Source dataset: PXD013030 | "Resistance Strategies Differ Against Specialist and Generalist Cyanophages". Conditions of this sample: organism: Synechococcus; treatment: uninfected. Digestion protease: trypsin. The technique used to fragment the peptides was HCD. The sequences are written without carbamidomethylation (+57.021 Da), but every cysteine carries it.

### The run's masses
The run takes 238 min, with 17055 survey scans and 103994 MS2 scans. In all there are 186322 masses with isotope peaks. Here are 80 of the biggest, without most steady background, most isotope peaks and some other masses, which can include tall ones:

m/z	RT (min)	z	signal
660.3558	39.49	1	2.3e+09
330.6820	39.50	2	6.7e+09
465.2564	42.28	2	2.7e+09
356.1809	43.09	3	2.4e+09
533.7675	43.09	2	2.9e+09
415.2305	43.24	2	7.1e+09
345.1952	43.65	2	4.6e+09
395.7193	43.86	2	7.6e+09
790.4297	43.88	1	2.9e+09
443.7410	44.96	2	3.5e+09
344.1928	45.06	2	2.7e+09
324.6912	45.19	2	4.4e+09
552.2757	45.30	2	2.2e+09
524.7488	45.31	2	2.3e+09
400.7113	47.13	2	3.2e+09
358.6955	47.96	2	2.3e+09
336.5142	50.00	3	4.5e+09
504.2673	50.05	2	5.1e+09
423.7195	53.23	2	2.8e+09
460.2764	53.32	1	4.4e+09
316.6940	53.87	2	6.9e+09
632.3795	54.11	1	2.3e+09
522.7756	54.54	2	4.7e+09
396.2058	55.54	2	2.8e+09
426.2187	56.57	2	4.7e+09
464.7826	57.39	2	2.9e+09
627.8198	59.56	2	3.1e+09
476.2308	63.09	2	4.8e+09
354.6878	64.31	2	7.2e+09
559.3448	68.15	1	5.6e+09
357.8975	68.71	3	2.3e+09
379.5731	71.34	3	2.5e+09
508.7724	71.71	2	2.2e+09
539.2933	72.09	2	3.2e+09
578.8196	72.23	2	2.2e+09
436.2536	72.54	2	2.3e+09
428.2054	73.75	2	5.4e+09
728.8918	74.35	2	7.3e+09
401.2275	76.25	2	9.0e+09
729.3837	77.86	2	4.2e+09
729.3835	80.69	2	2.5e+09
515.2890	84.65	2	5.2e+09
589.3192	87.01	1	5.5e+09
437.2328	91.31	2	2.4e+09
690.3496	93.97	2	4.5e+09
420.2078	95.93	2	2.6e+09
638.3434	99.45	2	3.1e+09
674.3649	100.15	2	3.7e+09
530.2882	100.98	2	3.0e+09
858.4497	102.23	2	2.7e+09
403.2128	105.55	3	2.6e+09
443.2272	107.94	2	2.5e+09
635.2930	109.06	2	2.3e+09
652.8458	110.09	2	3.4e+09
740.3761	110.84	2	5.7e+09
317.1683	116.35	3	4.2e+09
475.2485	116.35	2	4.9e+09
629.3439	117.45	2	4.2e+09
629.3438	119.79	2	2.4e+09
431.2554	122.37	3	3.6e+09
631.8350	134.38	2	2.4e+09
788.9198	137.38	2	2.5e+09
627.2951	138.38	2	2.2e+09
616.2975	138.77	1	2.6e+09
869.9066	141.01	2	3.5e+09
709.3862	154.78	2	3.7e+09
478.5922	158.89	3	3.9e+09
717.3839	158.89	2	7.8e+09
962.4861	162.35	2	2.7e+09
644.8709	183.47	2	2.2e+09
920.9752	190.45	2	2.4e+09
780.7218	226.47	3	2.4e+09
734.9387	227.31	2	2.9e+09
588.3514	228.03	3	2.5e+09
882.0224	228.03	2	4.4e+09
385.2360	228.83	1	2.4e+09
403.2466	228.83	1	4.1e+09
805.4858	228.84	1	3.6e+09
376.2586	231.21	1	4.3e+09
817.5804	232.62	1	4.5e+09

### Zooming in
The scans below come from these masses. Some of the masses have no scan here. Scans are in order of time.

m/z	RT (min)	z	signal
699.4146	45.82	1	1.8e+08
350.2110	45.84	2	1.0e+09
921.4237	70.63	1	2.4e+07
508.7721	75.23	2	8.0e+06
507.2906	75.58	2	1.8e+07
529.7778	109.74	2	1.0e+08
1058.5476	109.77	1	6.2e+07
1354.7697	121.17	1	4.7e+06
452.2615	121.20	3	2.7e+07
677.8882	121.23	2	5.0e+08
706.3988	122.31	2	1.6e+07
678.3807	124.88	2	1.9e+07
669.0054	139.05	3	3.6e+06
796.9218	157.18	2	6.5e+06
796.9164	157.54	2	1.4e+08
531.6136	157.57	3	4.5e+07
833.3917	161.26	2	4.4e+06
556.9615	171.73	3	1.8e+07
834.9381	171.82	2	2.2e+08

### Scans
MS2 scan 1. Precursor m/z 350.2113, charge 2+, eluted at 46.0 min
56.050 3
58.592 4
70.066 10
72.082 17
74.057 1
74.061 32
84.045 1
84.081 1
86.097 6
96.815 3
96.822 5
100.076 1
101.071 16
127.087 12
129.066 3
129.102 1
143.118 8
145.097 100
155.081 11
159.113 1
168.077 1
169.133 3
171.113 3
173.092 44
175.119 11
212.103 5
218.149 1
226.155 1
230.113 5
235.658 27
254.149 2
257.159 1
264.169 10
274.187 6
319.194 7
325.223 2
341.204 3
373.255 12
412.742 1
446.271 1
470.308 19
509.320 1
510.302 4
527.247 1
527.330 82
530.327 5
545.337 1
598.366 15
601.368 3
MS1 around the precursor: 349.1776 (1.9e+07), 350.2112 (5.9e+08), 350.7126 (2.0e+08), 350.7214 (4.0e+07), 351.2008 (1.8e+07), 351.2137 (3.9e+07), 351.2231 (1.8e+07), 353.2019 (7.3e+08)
Match: TAGPVVR (prob. 99%)
Fragment assignments:
56.050 3 unknown
58.592 4 unknown
70.066 10 imm P
72.082 17 imm V
74.057 1 unknown
74.061 32 a1
84.045 1 unknown
84.081 1 unknown
86.097 6 unknown
96.815 3 unknown
96.822 5 unknown
100.076 1 unknown
101.071 16 int. AG-CO
127.087 12 unknown
129.066 3 int. AG
129.102 1 unknown
143.118 8 unknown
145.097 100 a2
155.081 11 b2-H2O
159.113 1 unknown
168.077 1 unknown
169.133 3 unknown
171.113 3 unknown
173.092 44 b2
175.119 11 y1
212.103 5 b3-H2O
218.149 1 unknown
226.155 1 unknown
230.113 5 b3
235.658 27 y4++
254.149 2 int. GPV
257.159 1 y2-NH3
264.169 10 y5++
274.187 6 y2
319.194 7 unknown
325.223 2 unknown
341.204 3 prec-H2O++
373.255 12 y3
412.742 1 unknown
446.271 1 unknown
470.308 19 y4
509.320 1 unknown
510.302 4 y5-NH3
527.247 1 unknown
527.330 82 y5
530.327 5 unknown
545.337 1 unknown
598.366 15 y6
601.368 3 unknown

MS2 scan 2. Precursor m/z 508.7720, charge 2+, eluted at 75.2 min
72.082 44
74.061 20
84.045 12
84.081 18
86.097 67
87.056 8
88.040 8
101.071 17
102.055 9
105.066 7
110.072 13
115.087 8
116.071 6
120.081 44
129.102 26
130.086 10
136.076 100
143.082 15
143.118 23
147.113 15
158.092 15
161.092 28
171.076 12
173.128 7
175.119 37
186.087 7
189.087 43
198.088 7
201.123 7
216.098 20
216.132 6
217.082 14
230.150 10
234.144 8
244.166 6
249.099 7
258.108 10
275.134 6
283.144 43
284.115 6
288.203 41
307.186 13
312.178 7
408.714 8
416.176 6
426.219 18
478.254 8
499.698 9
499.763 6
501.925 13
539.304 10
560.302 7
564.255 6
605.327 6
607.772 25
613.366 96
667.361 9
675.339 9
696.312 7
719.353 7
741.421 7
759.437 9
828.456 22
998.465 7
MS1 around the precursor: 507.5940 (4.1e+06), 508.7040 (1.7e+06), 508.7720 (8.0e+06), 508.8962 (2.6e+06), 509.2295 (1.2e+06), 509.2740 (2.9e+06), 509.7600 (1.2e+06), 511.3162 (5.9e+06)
Match: TSSQPLDLR (prob. 99%)
Fragment assignments:
72.082 44 unknown
74.061 20 a1
84.045 12 imm Q-NH3
84.081 18 unknown
86.097 67 imm L/I
87.056 8 unknown
88.040 8 imm D
101.071 17 imm Q
102.055 9 unknown
105.066 7 unknown
110.072 13 unknown
115.087 8 unknown
116.071 6 unknown
120.081 44 unknown
129.102 26 unknown
130.086 10 unknown
136.076 100 unknown
143.082 15 unknown
143.118 23 unknown
147.113 15 unknown
158.092 15 y1-NH3
161.092 28 a2
171.076 12 b2-H2O
173.128 7 unknown
175.119 37 y1
186.087 7 unknown
189.087 43 b2
198.088 7 unknown
201.123 7 unknown
216.098 20 unknown
216.132 6 unknown
217.082 14 unknown
230.150 10 unknown
234.144 8 unknown
244.166 6 unknown
249.099 7 unknown
258.108 10 b3-H2O
275.134 6 unknown
283.144 43 unknown
284.115 6 unknown
288.203 41 y2
307.186 13 y5++
312.178 7 unknown
408.714 8 unknown
416.176 6 unknown
426.219 18 unknown
478.254 8 unknown
499.698 9 unknown
499.763 6 prec-H2O++
501.925 13 unknown
539.304 10 unknown
560.302 7 unknown
564.255 6 unknown
605.327 6 unknown
607.772 25 unknown
613.366 96 y5
667.361 9 unknown
675.339 9 unknown
696.312 7 unknown
719.353 7 unknown
741.421 7 y6
759.437 9 unknown
828.456 22 y7
998.465 7 unknown
Probable co-eluting peptide: YFSESDEQINHR, charge 3, m/z 508.90; its peaks: y2 312.178, y3 426.219, y4 539.304, y5 667.361, y8 998.465

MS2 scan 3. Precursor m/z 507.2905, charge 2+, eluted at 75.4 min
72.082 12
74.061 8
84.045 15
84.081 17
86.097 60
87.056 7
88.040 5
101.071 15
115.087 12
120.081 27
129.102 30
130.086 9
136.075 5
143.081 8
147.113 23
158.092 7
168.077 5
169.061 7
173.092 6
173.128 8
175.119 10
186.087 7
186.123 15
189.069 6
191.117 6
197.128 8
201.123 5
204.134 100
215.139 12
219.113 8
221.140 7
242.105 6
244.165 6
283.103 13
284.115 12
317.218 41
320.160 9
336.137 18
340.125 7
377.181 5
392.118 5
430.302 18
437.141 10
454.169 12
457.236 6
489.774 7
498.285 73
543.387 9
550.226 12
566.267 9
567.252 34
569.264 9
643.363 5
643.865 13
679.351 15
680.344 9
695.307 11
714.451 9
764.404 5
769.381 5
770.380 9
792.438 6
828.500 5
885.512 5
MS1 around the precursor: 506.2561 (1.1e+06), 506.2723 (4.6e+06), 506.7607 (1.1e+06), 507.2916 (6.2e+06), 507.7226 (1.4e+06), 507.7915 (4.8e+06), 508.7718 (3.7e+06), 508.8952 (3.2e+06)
Match: QGNGNLLIGK (prob. 99%)
Fragment assignments:
72.082 12 unknown
74.061 8 unknown
84.045 15 imm Q-NH3
84.081 17 imm K-NH3
86.097 60 imm L/I
87.056 7 imm N
88.040 5 unknown
101.071 15 a1
115.087 12 unknown
120.081 27 unknown
129.102 30 y1-H2O
130.086 9 y1-NH3
136.075 5 unknown
143.081 8 unknown
147.113 23 y1
158.092 7 a2
168.077 5 b2-H2O
169.061 7 b2-NH3
173.092 6 unknown
173.128 8 unknown
175.119 10 unknown
186.087 7 b2
186.123 15 y2-H2O
189.069 6 unknown
191.117 6 unknown
197.128 8 unknown
201.123 5 unknown
204.134 100 y2
215.139 12 unknown
219.113 8 unknown
221.140 7 unknown
242.105 6 unknown
244.165 6 unknown
283.103 13 b3-NH3
284.115 12 unknown
317.218 41 y3
320.160 9 unknown
336.137 18 unknown
340.125 7 b4-NH3
377.181 5 unknown
392.118 5 unknown
430.302 18 y4
437.141 10 unknown
454.169 12 b5-NH3
457.236 6 unknown
489.774 7 unknown
498.285 73 prec-H2O++
543.387 9 y5
550.226 12 unknown
566.267 9 b6-H2O
567.252 34 b6-NH3
569.264 9 unknown
643.363 5 unknown
643.865 13 unknown
679.351 15 b7-H2O
680.344 9 unknown
695.307 11 unknown
714.451 9 y7
764.404 5 unknown
769.381 5 unknown
770.380 9 unknown
792.438 6 b8-H2O
828.500 5 y8
885.512 5 y9

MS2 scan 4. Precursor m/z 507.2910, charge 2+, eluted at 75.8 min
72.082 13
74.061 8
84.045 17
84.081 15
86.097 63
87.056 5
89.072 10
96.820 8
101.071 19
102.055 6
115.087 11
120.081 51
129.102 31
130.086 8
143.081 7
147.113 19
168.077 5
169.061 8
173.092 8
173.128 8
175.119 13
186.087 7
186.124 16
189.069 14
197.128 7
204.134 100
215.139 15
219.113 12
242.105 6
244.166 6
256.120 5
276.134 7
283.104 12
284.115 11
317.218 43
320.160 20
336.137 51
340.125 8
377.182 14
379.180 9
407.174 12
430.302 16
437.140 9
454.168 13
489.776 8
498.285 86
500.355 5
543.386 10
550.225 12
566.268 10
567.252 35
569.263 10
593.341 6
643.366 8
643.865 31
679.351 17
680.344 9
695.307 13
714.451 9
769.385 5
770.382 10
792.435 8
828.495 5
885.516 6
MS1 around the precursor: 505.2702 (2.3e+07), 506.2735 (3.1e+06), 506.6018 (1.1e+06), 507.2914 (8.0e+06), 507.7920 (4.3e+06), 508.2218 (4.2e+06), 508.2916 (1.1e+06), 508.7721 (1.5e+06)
The same precursor as scan 3 and at about the same time. Shared peaks include scan 3's y1, y2, y3, y4, y5, y7, y8 and y9.
Match: QGNGNLLIGK (prob. 99%)
Fragment assignments:
72.082 13 unknown
74.061 8 unknown
84.045 17 imm Q-NH3
84.081 15 imm K-NH3
86.097 63 imm L/I
87.056 5 imm N
89.072 10 unknown
96.820 8 unknown
101.071 19 a1
102.055 6 unknown
115.087 11 unknown
120.081 51 unknown
129.102 31 y1-H2O
130.086 8 y1-NH3
143.081 7 unknown
147.113 19 y1
168.077 5 b2-H2O
169.061 8 b2-NH3
173.092 8 unknown
173.128 8 unknown
175.119 13 unknown
186.087 7 b2
186.124 16 y2-H2O
189.069 14 unknown
197.128 7 unknown
204.134 100 y2
215.139 15 unknown
219.113 12 unknown
242.105 6 unknown
244.166 6 unknown
256.120 5 unknown
276.134 7 unknown
283.104 12 b3-NH3
284.115 11 unknown
317.218 43 y3
320.160 20 unknown
336.137 51 unknown
340.125 8 b4-NH3
377.182 14 unknown
379.180 9 unknown
407.174 12 unknown
430.302 16 y4
437.140 9 unknown
454.168 13 b5-NH3
489.776 8 unknown
498.285 86 prec-H2O++
500.355 5 unknown
543.386 10 y5
550.225 12 unknown
566.268 10 b6-H2O
567.252 35 b6-NH3
569.263 10 unknown
593.341 6 unknown
643.366 8 unknown
643.865 31 unknown
679.351 17 b7-H2O
680.344 9 unknown
695.307 13 unknown
714.451 9 y7
769.385 5 unknown
770.382 10 unknown
792.435 8 b8-H2O
828.495 5 y8
885.516 6 y9

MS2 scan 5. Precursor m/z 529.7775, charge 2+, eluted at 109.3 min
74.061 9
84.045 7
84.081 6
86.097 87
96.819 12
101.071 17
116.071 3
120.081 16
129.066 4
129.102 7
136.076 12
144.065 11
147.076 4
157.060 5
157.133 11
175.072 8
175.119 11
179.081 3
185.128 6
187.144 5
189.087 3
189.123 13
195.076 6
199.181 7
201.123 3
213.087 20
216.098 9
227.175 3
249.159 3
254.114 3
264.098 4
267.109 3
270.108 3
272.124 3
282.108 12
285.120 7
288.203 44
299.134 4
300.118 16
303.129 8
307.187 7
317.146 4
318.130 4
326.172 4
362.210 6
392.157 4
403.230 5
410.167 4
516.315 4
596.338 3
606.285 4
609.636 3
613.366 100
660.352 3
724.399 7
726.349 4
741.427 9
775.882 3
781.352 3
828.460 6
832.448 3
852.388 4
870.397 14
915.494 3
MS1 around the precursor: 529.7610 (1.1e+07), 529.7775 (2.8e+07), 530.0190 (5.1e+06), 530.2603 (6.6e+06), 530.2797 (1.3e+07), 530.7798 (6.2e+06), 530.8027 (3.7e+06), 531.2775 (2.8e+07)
Relative to scan 2, this peptide measures about 42.01 Da heavier. Recurring here: that scan's y1, y2, y5, y5++, y6 and y7.
Match: (+42.01)-TSSQPLDLR (prob. 99%)
Fragment assignments:
74.061 9 imm T
84.045 7 imm Q-NH3
84.081 6 unknown
86.097 87 imm L/I
96.819 12 unknown
101.071 17 imm Q
116.071 3 a1
120.081 16 unknown
129.066 4 unknown
129.102 7 unknown
136.076 12 unknown
144.065 11 b1
147.076 4 int. SS-CO
157.060 5 int. SS-H2O
157.133 11 unknown
175.072 8 int. SS
175.119 11 y1
179.081 3 unknown
185.128 6 unknown
187.144 5 unknown
189.087 3 unknown
189.123 13 unknown
195.076 6 unknown
199.181 7 unknown
201.123 3 unknown
213.087 20 b2-H2O
216.098 9 int. SQ
227.175 3 unknown
249.159 3 unknown
254.114 3 unknown
264.098 4 unknown
267.109 3 unknown
270.108 3 unknown
272.124 3 unknown
282.108 12 unknown
285.120 7 int. SSQ-H2O
288.203 44 y2
299.134 4 unknown
300.118 16 b3-H2O
303.129 8 int. SSQ
307.187 7 y5++
317.146 4 unknown
318.130 4 b3
326.172 4 int. PLD
362.210 6 y6-H2O++
392.157 4 unknown
403.230 5 y3
410.167 4 unknown
516.315 4 y4
596.338 3 y5-NH3
606.285 4 unknown
609.636 3 unknown
613.366 100 y5
660.352 3 unknown
724.399 7 y6-NH3
726.349 4 unknown
741.427 9 y6
775.882 3 unknown
781.352 3 unknown
828.460 6 y7
832.448 3 unknown
852.388 4 unknown
870.397 14 unknown
915.494 3 y8

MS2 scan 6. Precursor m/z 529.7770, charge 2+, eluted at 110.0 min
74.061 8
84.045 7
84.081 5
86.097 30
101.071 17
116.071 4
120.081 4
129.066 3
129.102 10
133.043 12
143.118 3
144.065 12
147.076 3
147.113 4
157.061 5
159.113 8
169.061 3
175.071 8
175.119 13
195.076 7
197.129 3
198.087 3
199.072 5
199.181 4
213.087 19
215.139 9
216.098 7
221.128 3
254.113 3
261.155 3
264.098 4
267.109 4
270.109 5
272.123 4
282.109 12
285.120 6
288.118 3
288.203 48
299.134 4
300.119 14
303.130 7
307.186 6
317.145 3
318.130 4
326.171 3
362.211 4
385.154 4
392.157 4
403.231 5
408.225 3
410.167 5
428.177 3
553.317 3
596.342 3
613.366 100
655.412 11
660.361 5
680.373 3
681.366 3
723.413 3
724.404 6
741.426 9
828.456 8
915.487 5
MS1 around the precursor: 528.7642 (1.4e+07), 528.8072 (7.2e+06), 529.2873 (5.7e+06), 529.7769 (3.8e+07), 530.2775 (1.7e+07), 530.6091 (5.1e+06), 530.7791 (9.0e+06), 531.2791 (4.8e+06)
Same precursor as scan 5. Shared peaks include scan 5's y1, y2, y3, y5, y5++, y6, y7 and y8.
Match: (+42.01)-TSSQPLDLR (prob. 99%)
Fragment assignments:
74.061 8 imm T
84.045 7 imm Q-NH3
84.081 5 unknown
86.097 30 imm L/I
101.071 17 imm Q
116.071 4 a1
120.081 4 unknown
129.066 3 unknown
129.102 10 unknown
133.043 12 unknown
143.118 3 unknown
144.065 12 b1
147.076 3 int. SS-CO
147.113 4 unknown
157.061 5 int. SS-H2O
159.113 8 unknown
169.061 3 unknown
175.071 8 int. SS
175.119 13 y1
195.076 7 unknown
197.129 3 unknown
198.087 3 int. SQ-H2O
199.072 5 unknown
199.181 4 unknown
213.087 19 b2-H2O
215.139 9 unknown
216.098 7 int. SQ
221.128 3 unknown
254.113 3 unknown
261.155 3 unknown
264.098 4 unknown
267.109 4 unknown
270.109 5 unknown
272.123 4 unknown
282.109 12 unknown
285.120 6 int. SSQ-H2O
288.118 3 unknown
288.203 48 y2
299.134 4 unknown
300.119 14 b3-H2O
303.130 7 int. SSQ
307.186 6 y5++
317.145 3 unknown
318.130 4 b3
326.171 3 int. PLD
362.211 4 y6-H2O++
385.154 4 unknown
392.157 4 unknown
403.231 5 y3
408.225 3 unknown
410.167 5 unknown
428.177 3 b4-H2O
553.317 3 unknown
596.342 3 y5-NH3
613.366 100 y5
655.412 11 unknown
660.361 5 unknown
680.373 3 unknown
681.366 3 unknown
723.413 3 y6-H2O
724.404 6 y6-NH3
741.426 9 y6
828.456 8 y7
915.487 5 y8

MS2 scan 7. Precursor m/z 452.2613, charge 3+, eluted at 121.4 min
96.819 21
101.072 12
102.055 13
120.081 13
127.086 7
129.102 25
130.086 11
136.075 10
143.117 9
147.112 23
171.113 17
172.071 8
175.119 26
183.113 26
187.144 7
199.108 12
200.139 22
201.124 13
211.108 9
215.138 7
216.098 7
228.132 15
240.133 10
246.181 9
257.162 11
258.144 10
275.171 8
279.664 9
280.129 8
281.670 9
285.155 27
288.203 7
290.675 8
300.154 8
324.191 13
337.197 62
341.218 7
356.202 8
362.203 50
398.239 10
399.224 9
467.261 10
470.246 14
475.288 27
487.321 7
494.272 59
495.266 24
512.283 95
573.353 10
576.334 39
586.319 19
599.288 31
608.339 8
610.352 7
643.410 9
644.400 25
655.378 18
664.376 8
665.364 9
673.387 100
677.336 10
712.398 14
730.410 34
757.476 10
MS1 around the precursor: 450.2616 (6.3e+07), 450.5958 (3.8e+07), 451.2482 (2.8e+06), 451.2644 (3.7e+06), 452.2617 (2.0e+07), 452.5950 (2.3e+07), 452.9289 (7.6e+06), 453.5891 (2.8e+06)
Match: QVLGNLGPTISQK (prob. 99%)
Fragment assignments:
96.819 21 unknown
101.072 12 a1
102.055 13 unknown
120.081 13 unknown
127.086 7 unknown
129.102 25 y1-H2O
130.086 11 y1-NH3
136.075 10 unknown
143.117 9 int. LG-CO
147.112 23 y1
171.113 17 int. LG
172.071 8 int. GN
175.119 26 unknown
183.113 26 int. IS-H2O
187.144 7 int. TI-CO
199.108 12 int. PT
200.139 22 a2
201.124 13 int. IS
211.108 9 b2-NH3
215.138 7 int. TI
216.098 7 int. SQ
228.132 15 b2
240.133 10 unknown
246.181 9 unknown
257.162 11 y2-H2O
258.144 10 y2-NH3
275.171 8 y2
279.664 9 y5-H2O++
280.129 8 unknown
281.670 9 unknown
285.155 27 int. LGN
288.203 7 unknown
290.675 8 unknown
300.154 8 unknown
324.191 13 b3-NH3
337.197 62 y6++
341.218 7 b3
356.202 8 unknown
362.203 50 y3
398.239 10 b4
399.224 9 int. PTIS
467.261 10 unknown
470.246 14 unknown
475.288 27 y4
487.321 7 unknown
494.272 59 b5-H2O
495.266 24 unknown
512.283 95 b5
573.353 10 unknown
576.334 39 y5
586.319 19 unknown
599.288 31 unknown
608.339 8 b6-NH3
610.352 7 unknown
643.410 9 unknown
644.400 25 unknown
655.378 18 y6-H2O
664.376 8 b7-H2O
665.364 9 b7-NH3
673.387 100 y6
677.336 10 unknown
712.398 14 y7-H2O
730.410 34 y7
757.476 10 unknown
Probable co-eluting peptide: RAQNELADLVVK, charge 3, m/z 452.59; its peaks: y2 246.181, b3 356.202, b4 470.246, b5 599.288, y6 644.400

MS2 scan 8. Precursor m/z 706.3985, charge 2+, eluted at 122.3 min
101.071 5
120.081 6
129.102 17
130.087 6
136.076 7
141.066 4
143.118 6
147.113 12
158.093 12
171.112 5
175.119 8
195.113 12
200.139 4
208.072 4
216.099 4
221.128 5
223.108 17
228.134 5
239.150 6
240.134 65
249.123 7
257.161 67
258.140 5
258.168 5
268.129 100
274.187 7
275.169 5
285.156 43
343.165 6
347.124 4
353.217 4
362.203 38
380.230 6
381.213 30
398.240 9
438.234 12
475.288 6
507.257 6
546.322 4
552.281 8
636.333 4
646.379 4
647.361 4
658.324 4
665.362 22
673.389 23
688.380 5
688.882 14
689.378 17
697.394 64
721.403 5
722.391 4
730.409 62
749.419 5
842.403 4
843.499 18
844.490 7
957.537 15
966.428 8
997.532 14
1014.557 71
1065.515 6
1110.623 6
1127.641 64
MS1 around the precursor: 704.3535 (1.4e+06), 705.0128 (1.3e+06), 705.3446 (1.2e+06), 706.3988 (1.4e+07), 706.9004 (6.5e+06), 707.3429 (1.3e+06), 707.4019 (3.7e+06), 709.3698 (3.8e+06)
Match: unknown

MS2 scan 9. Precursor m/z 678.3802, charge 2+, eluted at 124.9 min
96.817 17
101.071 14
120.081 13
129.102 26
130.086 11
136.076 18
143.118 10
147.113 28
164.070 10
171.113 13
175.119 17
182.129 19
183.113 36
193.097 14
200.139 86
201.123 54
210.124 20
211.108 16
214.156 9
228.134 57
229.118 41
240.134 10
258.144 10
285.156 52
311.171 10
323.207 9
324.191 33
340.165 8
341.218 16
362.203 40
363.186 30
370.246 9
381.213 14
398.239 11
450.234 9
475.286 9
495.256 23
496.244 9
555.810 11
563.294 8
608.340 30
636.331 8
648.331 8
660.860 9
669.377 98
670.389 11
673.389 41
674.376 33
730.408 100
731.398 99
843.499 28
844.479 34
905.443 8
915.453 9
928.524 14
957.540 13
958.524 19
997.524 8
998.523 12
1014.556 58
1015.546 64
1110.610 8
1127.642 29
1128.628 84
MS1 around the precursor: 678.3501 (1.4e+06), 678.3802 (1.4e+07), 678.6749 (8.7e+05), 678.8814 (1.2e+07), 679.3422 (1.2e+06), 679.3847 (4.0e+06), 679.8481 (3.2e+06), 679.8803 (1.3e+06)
Relative to scan 7, this peptide measures about 0.98 Da heavier. The peaks in common include scan 7's b2, b3, b4, y1, y3, y4, y6 and y7.
Match: QVLGN(+0.98)LGPTISQK (prob. 95%)
Fragment assignments:
96.817 17 unknown
101.071 14 a1
120.081 13 unknown
129.102 26 y1-H2O
130.086 11 y1-NH3
136.076 18 unknown
143.118 10 int. LG-CO
147.113 28 y1
164.070 10 unknown
171.113 13 int. LG
175.119 17 unknown
182.129 19 unknown
183.113 36 int. IS-H2O
193.097 14 unknown
200.139 86 a2
201.123 54 int. IS
210.124 20 b2-H2O
211.108 16 b2-NH3
214.156 9 unknown
228.134 57 b2
229.118 41 int. N(+0.98)L
240.134 10 unknown
258.144 10 y2-NH3
285.156 52 unknown
311.171 10 unknown
323.207 9 b3-H2O
324.191 33 b3-NH3
340.165 8 unknown
341.218 16 b3
362.203 40 y3
363.186 30 unknown
370.246 9 a4
381.213 14 b4-NH3
398.239 11 b4
450.234 9 unknown
475.286 9 y4
495.256 23 b5-H2O
496.244 9 b5-NH3
555.810 11 y11-H2O++
563.294 8 unknown
608.340 30 b6-H2O
636.331 8 unknown
648.331 8 unknown
660.860 9 unknown
669.377 98 prec-H2O++
670.389 11 unknown
673.389 41 y6
674.376 33 unknown
730.408 100 y7
731.398 99 unknown
843.499 28 y8
844.479 34 unknown
905.443 8 unknown
915.453 9 unknown
928.524 14 unknown
957.540 13 unknown
958.524 19 y9
997.524 8 y10-H2O
998.523 12 y10-NH3
1014.556 58 unknown
1015.546 64 y10
1110.610 8 y11-H2O
1127.642 29 unknown
1128.628 84 y11

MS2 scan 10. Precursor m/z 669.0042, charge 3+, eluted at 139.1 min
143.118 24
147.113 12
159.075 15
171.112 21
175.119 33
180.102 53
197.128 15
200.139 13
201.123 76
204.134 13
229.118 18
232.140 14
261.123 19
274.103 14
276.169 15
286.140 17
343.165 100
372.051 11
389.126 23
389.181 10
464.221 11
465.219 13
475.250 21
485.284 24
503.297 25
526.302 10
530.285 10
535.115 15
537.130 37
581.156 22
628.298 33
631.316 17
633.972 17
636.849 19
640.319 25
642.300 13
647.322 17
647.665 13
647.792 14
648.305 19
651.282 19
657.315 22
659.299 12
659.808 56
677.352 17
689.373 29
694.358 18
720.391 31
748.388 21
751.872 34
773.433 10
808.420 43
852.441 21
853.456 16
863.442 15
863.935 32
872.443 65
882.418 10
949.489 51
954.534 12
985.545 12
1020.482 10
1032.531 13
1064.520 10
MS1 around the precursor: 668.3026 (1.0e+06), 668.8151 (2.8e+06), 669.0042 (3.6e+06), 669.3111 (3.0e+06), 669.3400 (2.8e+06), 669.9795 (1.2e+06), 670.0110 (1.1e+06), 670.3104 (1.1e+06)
Match: LM(+15.99)QLDDLCTATLGRPQR with an M+1 precursor (prob. 90%)
Fragment assignments:
143.118 24 unknown
147.113 12 unknown
159.075 15 unknown
171.112 21 unknown
175.119 33 y1
180.102 53 unknown
197.128 15 b2-CH4SO
200.139 13 unknown
201.123 76 unknown
204.134 13 unknown
229.118 18 unknown
232.140 14 unknown
261.123 19 b2
274.103 14 unknown
276.169 15 unknown
286.140 17 unknown
343.165 100 unknown
372.051 11 unknown
389.126 23 unknown
389.181 10 b3
464.221 11 unknown
465.219 13 unknown
475.250 21 unknown
485.284 24 unknown
503.297 25 unknown
526.302 10 unknown
530.285 10 unknown
535.115 15 unknown
537.130 37 unknown
581.156 22 unknown
628.298 33 unknown
631.316 17 unknown
633.972 17 unknown
636.849 19 y11++
640.319 25 unknown
642.300 13 unknown
647.322 17 unknown
647.665 13 unknown
647.792 14 unknown
648.305 19 unknown
651.282 19 unknown
657.315 22 unknown
659.299 12 unknown
659.808 56 unknown
677.352 17 unknown
689.373 29 unknown
694.358 18 y12++
720.391 31 unknown
748.388 21 unknown
751.872 34 y13++
773.433 10 unknown
808.420 43 y14++
852.441 21 unknown
853.456 16 unknown
863.442 15 y15-H2O++
863.935 32 y15-NH3++
872.443 65 y15++
882.418 10 unknown
949.489 51 unknown
954.534 12 unknown
985.545 12 unknown
1020.482 10 unknown
1032.531 13 unknown
1064.520 10 unknown

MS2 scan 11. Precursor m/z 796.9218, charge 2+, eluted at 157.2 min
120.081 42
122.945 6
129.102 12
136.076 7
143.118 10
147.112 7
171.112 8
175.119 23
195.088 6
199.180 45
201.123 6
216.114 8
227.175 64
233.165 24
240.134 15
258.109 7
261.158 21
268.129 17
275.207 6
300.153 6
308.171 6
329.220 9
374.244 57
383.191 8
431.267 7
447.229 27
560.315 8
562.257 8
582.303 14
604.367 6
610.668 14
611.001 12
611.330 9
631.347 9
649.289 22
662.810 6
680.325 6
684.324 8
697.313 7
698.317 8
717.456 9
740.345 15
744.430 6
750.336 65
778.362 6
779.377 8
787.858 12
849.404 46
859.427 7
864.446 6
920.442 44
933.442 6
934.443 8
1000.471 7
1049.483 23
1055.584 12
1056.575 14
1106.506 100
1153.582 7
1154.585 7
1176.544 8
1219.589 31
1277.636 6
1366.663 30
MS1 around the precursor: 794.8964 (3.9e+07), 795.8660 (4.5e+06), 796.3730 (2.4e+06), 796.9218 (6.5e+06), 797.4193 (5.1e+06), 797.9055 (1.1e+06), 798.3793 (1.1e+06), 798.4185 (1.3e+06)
Match: IIFLGEAVTSDSANR (prob. 90%)
Fragment assignments:
120.081 42 imm F
122.945 6 unknown
129.102 12 unknown
136.076 7 unknown
143.118 10 int. LG-CO
147.112 7 unknown
171.112 8 int. LG
175.119 23 y1
195.088 6 unknown
199.180 45 a2
201.123 6 int. VT
216.114 8 unknown
227.175 64 b2
233.165 24 int. IF-CO
240.134 15 unknown
258.109 7 int. GEA
261.158 21 int. IF
268.129 17 unknown
275.207 6 unknown
300.153 6 int. LGE
308.171 6 unknown
329.220 9 unknown
374.244 57 b3
383.191 8 unknown
431.267 7 int. IFLG
447.229 27 y4
560.315 8 unknown
562.257 8 y5
582.303 14 unknown
604.367 6 unknown
610.668 14 unknown
611.001 12 unknown
611.330 9 unknown
631.347 9 unknown
649.289 22 y6
662.810 6 unknown
680.325 6 unknown
684.324 8 unknown
697.313 7 unknown
698.317 8 unknown
717.456 9 unknown
740.345 15 unknown
744.430 6 b7
750.336 65 y7
778.362 6 unknown
779.377 8 unknown
787.858 12 unknown
849.404 46 y8
859.427 7 unknown
864.446 6 unknown
920.442 44 y9
933.442 6 unknown
934.443 8 unknown
1000.471 7 unknown
1049.483 23 y10
1055.584 12 unknown
1056.575 14 unknown
1106.506 100 y11
1153.582 7 unknown
1154.585 7 unknown
1176.544 8 unknown
1219.589 31 y12
1277.636 6 unknown
1366.663 30 y13

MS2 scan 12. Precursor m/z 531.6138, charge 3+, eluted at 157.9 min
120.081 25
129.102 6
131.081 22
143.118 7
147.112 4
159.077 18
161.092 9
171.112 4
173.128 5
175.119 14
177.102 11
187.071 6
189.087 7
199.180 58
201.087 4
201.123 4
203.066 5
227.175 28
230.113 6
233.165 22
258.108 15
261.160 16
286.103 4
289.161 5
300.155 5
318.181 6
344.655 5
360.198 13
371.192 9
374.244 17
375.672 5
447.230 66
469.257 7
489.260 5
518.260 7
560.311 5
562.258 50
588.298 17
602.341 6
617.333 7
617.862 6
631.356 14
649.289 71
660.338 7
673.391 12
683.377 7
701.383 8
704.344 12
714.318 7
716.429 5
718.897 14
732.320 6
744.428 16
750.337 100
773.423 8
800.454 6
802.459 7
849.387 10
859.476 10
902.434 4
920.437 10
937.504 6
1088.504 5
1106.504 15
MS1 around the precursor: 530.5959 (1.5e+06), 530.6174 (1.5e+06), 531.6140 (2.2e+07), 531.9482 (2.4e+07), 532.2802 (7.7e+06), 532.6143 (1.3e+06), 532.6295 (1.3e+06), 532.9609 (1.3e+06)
Same neutral mass as scan 11, at another charge. Shared peaks include that scan's b7, y1, y4, y5, y6, y7, y9 and y11.
Match: IIFLGEAVTSDSANR (prob. 99%)
Fragment assignments:
120.081 25 imm F
129.102 6 unknown
131.081 22 unknown
143.118 7 int. LG-CO
147.112 4 unknown
159.077 18 unknown
161.092 9 int. TS-CO
171.112 4 int. LG
173.128 5 int. VT-CO
175.119 14 y1
177.102 11 unknown
187.071 6 int. GE
189.087 7 int. TS
199.180 58 a2
201.087 4 int. EA
201.123 4 int. VT
203.066 5 int. SD
227.175 28 b2
230.113 6 unknown
233.165 22 int. IF-CO
258.108 15 int. GEA
261.160 16 int. IF
286.103 4 unknown
289.161 5 y2
300.155 5 int. LGE
318.181 6 int. FLG
344.655 5 unknown
360.198 13 y3
371.192 9 int. LGEA
374.244 17 b3
375.672 5 y7++
447.230 66 y4
469.257 7 unknown
489.260 5 unknown
518.260 7 unknown
560.311 5 unknown
562.258 50 y5
588.298 17 unknown
602.341 6 unknown
617.333 7 unknown
617.862 6 unknown
631.356 14 unknown
649.289 71 y6
660.338 7 unknown
673.391 12 b6
683.377 7 unknown
701.383 8 unknown
704.344 12 unknown
714.318 7 unknown
716.429 5 a7
718.897 14 unknown
732.320 6 y7-H2O
744.428 16 b7
750.337 100 y7
773.423 8 unknown
800.454 6 unknown
802.459 7 unknown
849.387 10 unknown
859.476 10 unknown
902.434 4 y9-H2O
920.437 10 y9
937.504 6 unknown
1088.504 5 y11-H2O
1106.504 15 y11
Probable co-eluting peptide: SAAMALLHVIPEQSK, charge 3, m/z 532.29; its peaks: y1 147.112, b2 159.077, b3 230.113, y5 588.298, y6 701.383, y7 800.454, y8 937.504

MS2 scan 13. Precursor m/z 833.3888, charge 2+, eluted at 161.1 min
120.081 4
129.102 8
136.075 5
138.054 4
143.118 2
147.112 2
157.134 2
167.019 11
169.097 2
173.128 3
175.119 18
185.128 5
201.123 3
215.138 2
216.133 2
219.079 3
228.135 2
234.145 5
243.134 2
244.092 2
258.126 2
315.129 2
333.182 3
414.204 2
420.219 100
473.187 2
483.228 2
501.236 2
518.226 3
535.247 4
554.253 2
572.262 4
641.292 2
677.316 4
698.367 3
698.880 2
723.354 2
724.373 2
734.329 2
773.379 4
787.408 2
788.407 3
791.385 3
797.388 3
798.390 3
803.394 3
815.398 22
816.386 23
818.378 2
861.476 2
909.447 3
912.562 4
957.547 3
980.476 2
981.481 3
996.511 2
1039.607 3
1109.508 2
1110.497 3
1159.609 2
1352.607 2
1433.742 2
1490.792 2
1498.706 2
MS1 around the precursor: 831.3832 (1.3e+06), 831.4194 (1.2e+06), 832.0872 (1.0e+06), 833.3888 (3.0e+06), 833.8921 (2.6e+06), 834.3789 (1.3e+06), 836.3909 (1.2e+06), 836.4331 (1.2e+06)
Match: IAEN(+0.98)QEAWDQFVSK (prob. 60%); IAENQ(+0.98)EAWDQFVSK (prob. 25%)
Fragment assignments, taking the likeliest candidate:
120.081 4 imm F
129.102 8 y1-H2O
136.075 5 unknown
138.054 4 unknown
143.118 2 unknown
147.112 2 y1
157.134 2 a2
167.019 11 unknown
169.097 2 unknown
173.128 3 unknown
175.119 18 unknown
185.128 5 b2
201.123 3 unknown
215.138 2 unknown
216.133 2 y2-H2O
219.079 3 unknown
228.135 2 unknown
234.145 5 y2
243.134 2 unknown
244.092 2 unknown
258.126 2 unknown
315.129 2 unknown
333.182 3 unknown
414.204 2 unknown
420.219 100 unknown
473.187 2 unknown
483.228 2 unknown
501.236 2 unknown
518.226 3 unknown
535.247 4 unknown
554.253 2 unknown
572.262 4 unknown
641.292 2 unknown
677.316 4 unknown
698.367 3 unknown
698.880 2 unknown
723.354 2 y6
724.373 2 unknown
734.329 2 unknown
773.379 4 unknown
787.408 2 unknown
788.407 3 unknown
791.385 3 unknown
797.388 3 unknown
798.390 3 unknown
803.394 3 unknown
815.398 22 unknown
816.386 23 unknown
818.378 2 unknown
861.476 2 unknown
909.447 3 y7
912.562 4 unknown
957.547 3 unknown
980.476 2 y8
981.481 3 unknown
996.511 2 unknown
1039.607 3 unknown
1109.508 2 y9
1110.497 3 unknown
1159.609 2 unknown
1352.607 2 y11
1433.742 2 unknown
1490.792 2 unknown
1498.706 2 unknown

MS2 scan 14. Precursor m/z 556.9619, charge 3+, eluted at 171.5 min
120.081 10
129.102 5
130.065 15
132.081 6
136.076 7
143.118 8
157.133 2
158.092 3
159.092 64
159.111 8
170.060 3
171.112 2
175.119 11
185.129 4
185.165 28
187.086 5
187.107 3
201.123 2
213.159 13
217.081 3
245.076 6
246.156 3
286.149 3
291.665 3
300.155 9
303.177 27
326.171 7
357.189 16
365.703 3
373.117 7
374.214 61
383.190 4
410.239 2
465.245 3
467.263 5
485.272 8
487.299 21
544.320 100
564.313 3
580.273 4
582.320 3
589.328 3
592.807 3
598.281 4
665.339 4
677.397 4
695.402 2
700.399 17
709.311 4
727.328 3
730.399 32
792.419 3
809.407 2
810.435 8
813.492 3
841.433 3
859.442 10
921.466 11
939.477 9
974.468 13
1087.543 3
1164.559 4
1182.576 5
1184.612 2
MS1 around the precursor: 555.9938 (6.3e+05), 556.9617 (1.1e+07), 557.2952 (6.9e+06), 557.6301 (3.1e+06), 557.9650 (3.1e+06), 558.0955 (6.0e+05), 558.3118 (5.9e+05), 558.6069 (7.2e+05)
Match: IVGGTGPLDEWGIAGAR (prob. 99%)
Fragment assignments:
120.081 10 unknown
129.102 5 unknown
130.065 15 unknown
132.081 6 unknown
136.076 7 unknown
143.118 8 int. GI-CO
157.133 2 int. IA-CO
158.092 3 y1-NH3
159.092 64 imm W
159.111 8 unknown
170.060 3 unknown
171.112 2 int. GI
175.119 11 y1
185.129 4 int. IA
185.165 28 a2
187.086 5 unknown
187.107 3 unknown
201.123 2 unknown
213.159 13 b2
217.081 3 int. DE-CO
245.076 6 int. DE
246.156 3 y2
286.149 3 y3-NH3
291.665 3 unknown
300.155 9 unknown
303.177 27 y3
326.171 7 int. PLD
357.189 16 y4-NH3
365.703 3 y7++
373.117 7 unknown
374.214 61 y4
383.190 4 int. GPLD
410.239 2 b5-H2O
465.245 3 unknown
467.263 5 b6-H2O
485.272 8 b6
487.299 21 y5
544.320 100 y6
564.313 3 b7-H2O
580.273 4 unknown
582.320 3 b7
589.328 3 unknown
592.807 3 y11++
598.281 4 unknown
665.339 4 unknown
677.397 4 b8-H2O
695.402 2 b8
700.399 17 unknown
709.311 4 unknown
727.328 3 unknown
730.399 32 y7
792.419 3 b9-H2O
809.407 2 unknown
810.435 8 b9
813.492 3 unknown
841.433 3 y8-H2O
859.442 10 y8
921.466 11 b10-H2O
939.477 9 b10
974.468 13 y9
1087.543 3 y10
1164.559 4 b12-H2O
1182.576 5 b12
1184.612 2 y11

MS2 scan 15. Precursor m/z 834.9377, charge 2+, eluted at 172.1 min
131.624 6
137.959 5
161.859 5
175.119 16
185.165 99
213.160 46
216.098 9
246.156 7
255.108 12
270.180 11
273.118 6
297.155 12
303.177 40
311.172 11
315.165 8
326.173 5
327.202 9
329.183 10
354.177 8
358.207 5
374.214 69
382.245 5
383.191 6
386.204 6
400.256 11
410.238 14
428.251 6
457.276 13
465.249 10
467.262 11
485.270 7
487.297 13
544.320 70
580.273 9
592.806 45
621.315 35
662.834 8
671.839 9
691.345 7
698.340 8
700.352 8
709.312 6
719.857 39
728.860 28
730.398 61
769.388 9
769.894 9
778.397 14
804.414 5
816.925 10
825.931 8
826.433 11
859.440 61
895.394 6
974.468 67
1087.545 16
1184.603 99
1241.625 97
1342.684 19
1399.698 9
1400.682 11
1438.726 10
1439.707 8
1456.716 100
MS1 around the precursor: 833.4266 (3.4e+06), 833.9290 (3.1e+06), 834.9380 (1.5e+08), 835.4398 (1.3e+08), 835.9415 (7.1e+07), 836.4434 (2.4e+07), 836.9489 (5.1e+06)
Same neutral mass as scan 14, in a different charge state. Recurring here: scan 14's y5, y6, y7, y8, y9, y10, y11 and y11++.
Match: IVGGTGPLDEWGIAGAR (prob. 99%)
Fragment assignments:
131.624 6 unknown
137.959 5 unknown
161.859 5 unknown
175.119 16 y1
185.165 99 a2
213.160 46 b2
216.098 9 int. GGT
246.156 7 y2
255.108 12 unknown
270.180 11 b3
273.118 6 int. GGTG
297.155 12 unknown
303.177 40 y3
311.172 11 unknown
315.165 8 int. VGGT
326.173 5 int. PLD
327.202 9 b4
329.183 10 unknown
354.177 8 unknown
358.207 5 unknown
374.214 69 y4
382.245 5 unknown
383.191 6 int. GPLD
386.204 6 unknown
400.256 11 a5
410.238 14 b5-H2O
428.251 6 b5
457.276 13 a6
465.249 10 unknown
467.262 11 b6-H2O
485.270 7 b6
487.297 13 y5
544.320 70 y6
580.273 9 unknown
592.806 45 y11++
621.315 35 y12++
662.834 8 y13-H2O++
671.839 9 y13++
691.345 7 y14-H2O++
698.340 8 unknown
700.352 8 y14++
709.312 6 unknown
719.857 39 y15-H2O++
728.860 28 y15++
730.398 61 y7
769.388 9 y16-H2O++
769.894 9 y16-H2O++ isotope
778.397 14 y16++
804.414 5 unknown
816.925 10 unknown
825.931 8 prec-H2O++
826.433 11 prec-H2O++ isotope
859.440 61 y8
895.394 6 unknown
974.468 67 y9
1087.545 16 y10
1184.603 99 y11
1241.625 97 y12
1342.684 19 y13
1399.698 9 y14
1400.682 11 unknown
1438.726 10 unknown
1439.707 8 unknown
1456.716 100 y15

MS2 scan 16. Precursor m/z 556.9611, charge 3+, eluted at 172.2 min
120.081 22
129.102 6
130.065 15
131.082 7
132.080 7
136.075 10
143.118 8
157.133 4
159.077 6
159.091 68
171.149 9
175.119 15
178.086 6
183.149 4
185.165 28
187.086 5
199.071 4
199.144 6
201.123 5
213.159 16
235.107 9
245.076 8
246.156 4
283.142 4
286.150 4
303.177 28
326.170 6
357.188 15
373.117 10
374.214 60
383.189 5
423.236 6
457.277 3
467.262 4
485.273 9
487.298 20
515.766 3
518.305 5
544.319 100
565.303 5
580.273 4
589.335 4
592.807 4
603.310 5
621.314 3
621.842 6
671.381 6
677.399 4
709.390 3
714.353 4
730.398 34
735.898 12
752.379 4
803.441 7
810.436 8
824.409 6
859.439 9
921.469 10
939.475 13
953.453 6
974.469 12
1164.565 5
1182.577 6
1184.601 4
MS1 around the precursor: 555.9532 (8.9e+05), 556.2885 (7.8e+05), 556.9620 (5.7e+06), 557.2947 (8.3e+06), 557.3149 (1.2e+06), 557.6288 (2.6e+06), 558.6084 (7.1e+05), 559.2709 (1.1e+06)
The same neutral mass as scan 15, at another charge and at about the same time. The peaks in common include that scan's y5, y6, y7, y8, y9, y11, y11++ and y12++.
Match: IVGGTGPLDEWGIAGAR (prob. 99%)
Fragment assignments:
120.081 22 unknown
129.102 6 unknown
130.065 15 unknown
131.082 7 int. GT-CO
132.080 7 unknown
136.075 10 unknown
143.118 8 unknown
157.133 4 unknown
159.077 6 int. GT
159.091 68 imm W
171.149 9 unknown
175.119 15 y1
178.086 6 unknown
183.149 4 unknown
185.165 28 a2
187.086 5 unknown
199.071 4 unknown
199.144 6 unknown
201.123 5 unknown
213.159 16 b2
235.107 9 unknown
245.076 8 int. DE
246.156 4 y2
283.142 4 unknown
286.150 4 y3-NH3
303.177 28 y3
326.170 6 int. PLD
357.188 15 y4-NH3
373.117 10 unknown
374.214 60 y4
383.189 5 unknown
423.236 6 unknown
457.277 3 a6
467.262 4 b6-H2O
485.273 9 b6
487.298 20 y5
515.766 3 unknown
518.305 5 unknown
544.319 100 y6
565.303 5 unknown
580.273 4 unknown
589.335 4 unknown
592.807 4 y11++
603.310 5 unknown
621.314 3 y12++
621.842 6 unknown
671.381 6 unknown
677.399 4 b8-H2O
709.390 3 unknown
714.353 4 unknown
730.398 34 y7
735.898 12 unknown
752.379 4 unknown
803.441 7 unknown
810.436 8 b9
824.409 6 unknown
859.439 9 y8
921.469 10 b10-H2O
939.475 13 b10
953.453 6 unknown
974.469 12 y9
1164.565 5 b12-H2O
1182.577 6 b12
1184.601 4 y11

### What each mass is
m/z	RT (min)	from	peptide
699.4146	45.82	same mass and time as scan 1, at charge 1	TAGPVVR
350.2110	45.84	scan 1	TAGPVVR
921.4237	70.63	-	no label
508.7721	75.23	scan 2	TSSQPLDLR
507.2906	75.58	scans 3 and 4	QGNGNLLIGK
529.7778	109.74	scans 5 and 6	(+42.01)-TSSQPLDLR
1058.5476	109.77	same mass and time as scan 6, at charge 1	(+42.01)-TSSQPLDLR
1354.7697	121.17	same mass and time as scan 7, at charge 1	QVLGNLGPTISQK
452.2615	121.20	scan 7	QVLGNLGPTISQK
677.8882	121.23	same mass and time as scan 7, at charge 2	QVLGNLGPTISQK
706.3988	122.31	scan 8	no label
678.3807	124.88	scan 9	QVLGN(+0.98)LGPTISQK
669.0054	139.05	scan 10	LM(+15.99)QLDDLCTATLGRPQR with an M+1 precursor
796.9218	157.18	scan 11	IIFLGEAVTSDSANR
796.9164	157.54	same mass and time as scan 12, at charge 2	IIFLGEAVTSDSANR
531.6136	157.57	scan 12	IIFLGEAVTSDSANR
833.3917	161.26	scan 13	IAEN(+0.98)QEAWDQFVSK (site uncertain)
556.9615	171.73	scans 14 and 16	IVGGTGPLDEWGIAGAR
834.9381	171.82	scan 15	IVGGTGPLDEWGIAGAR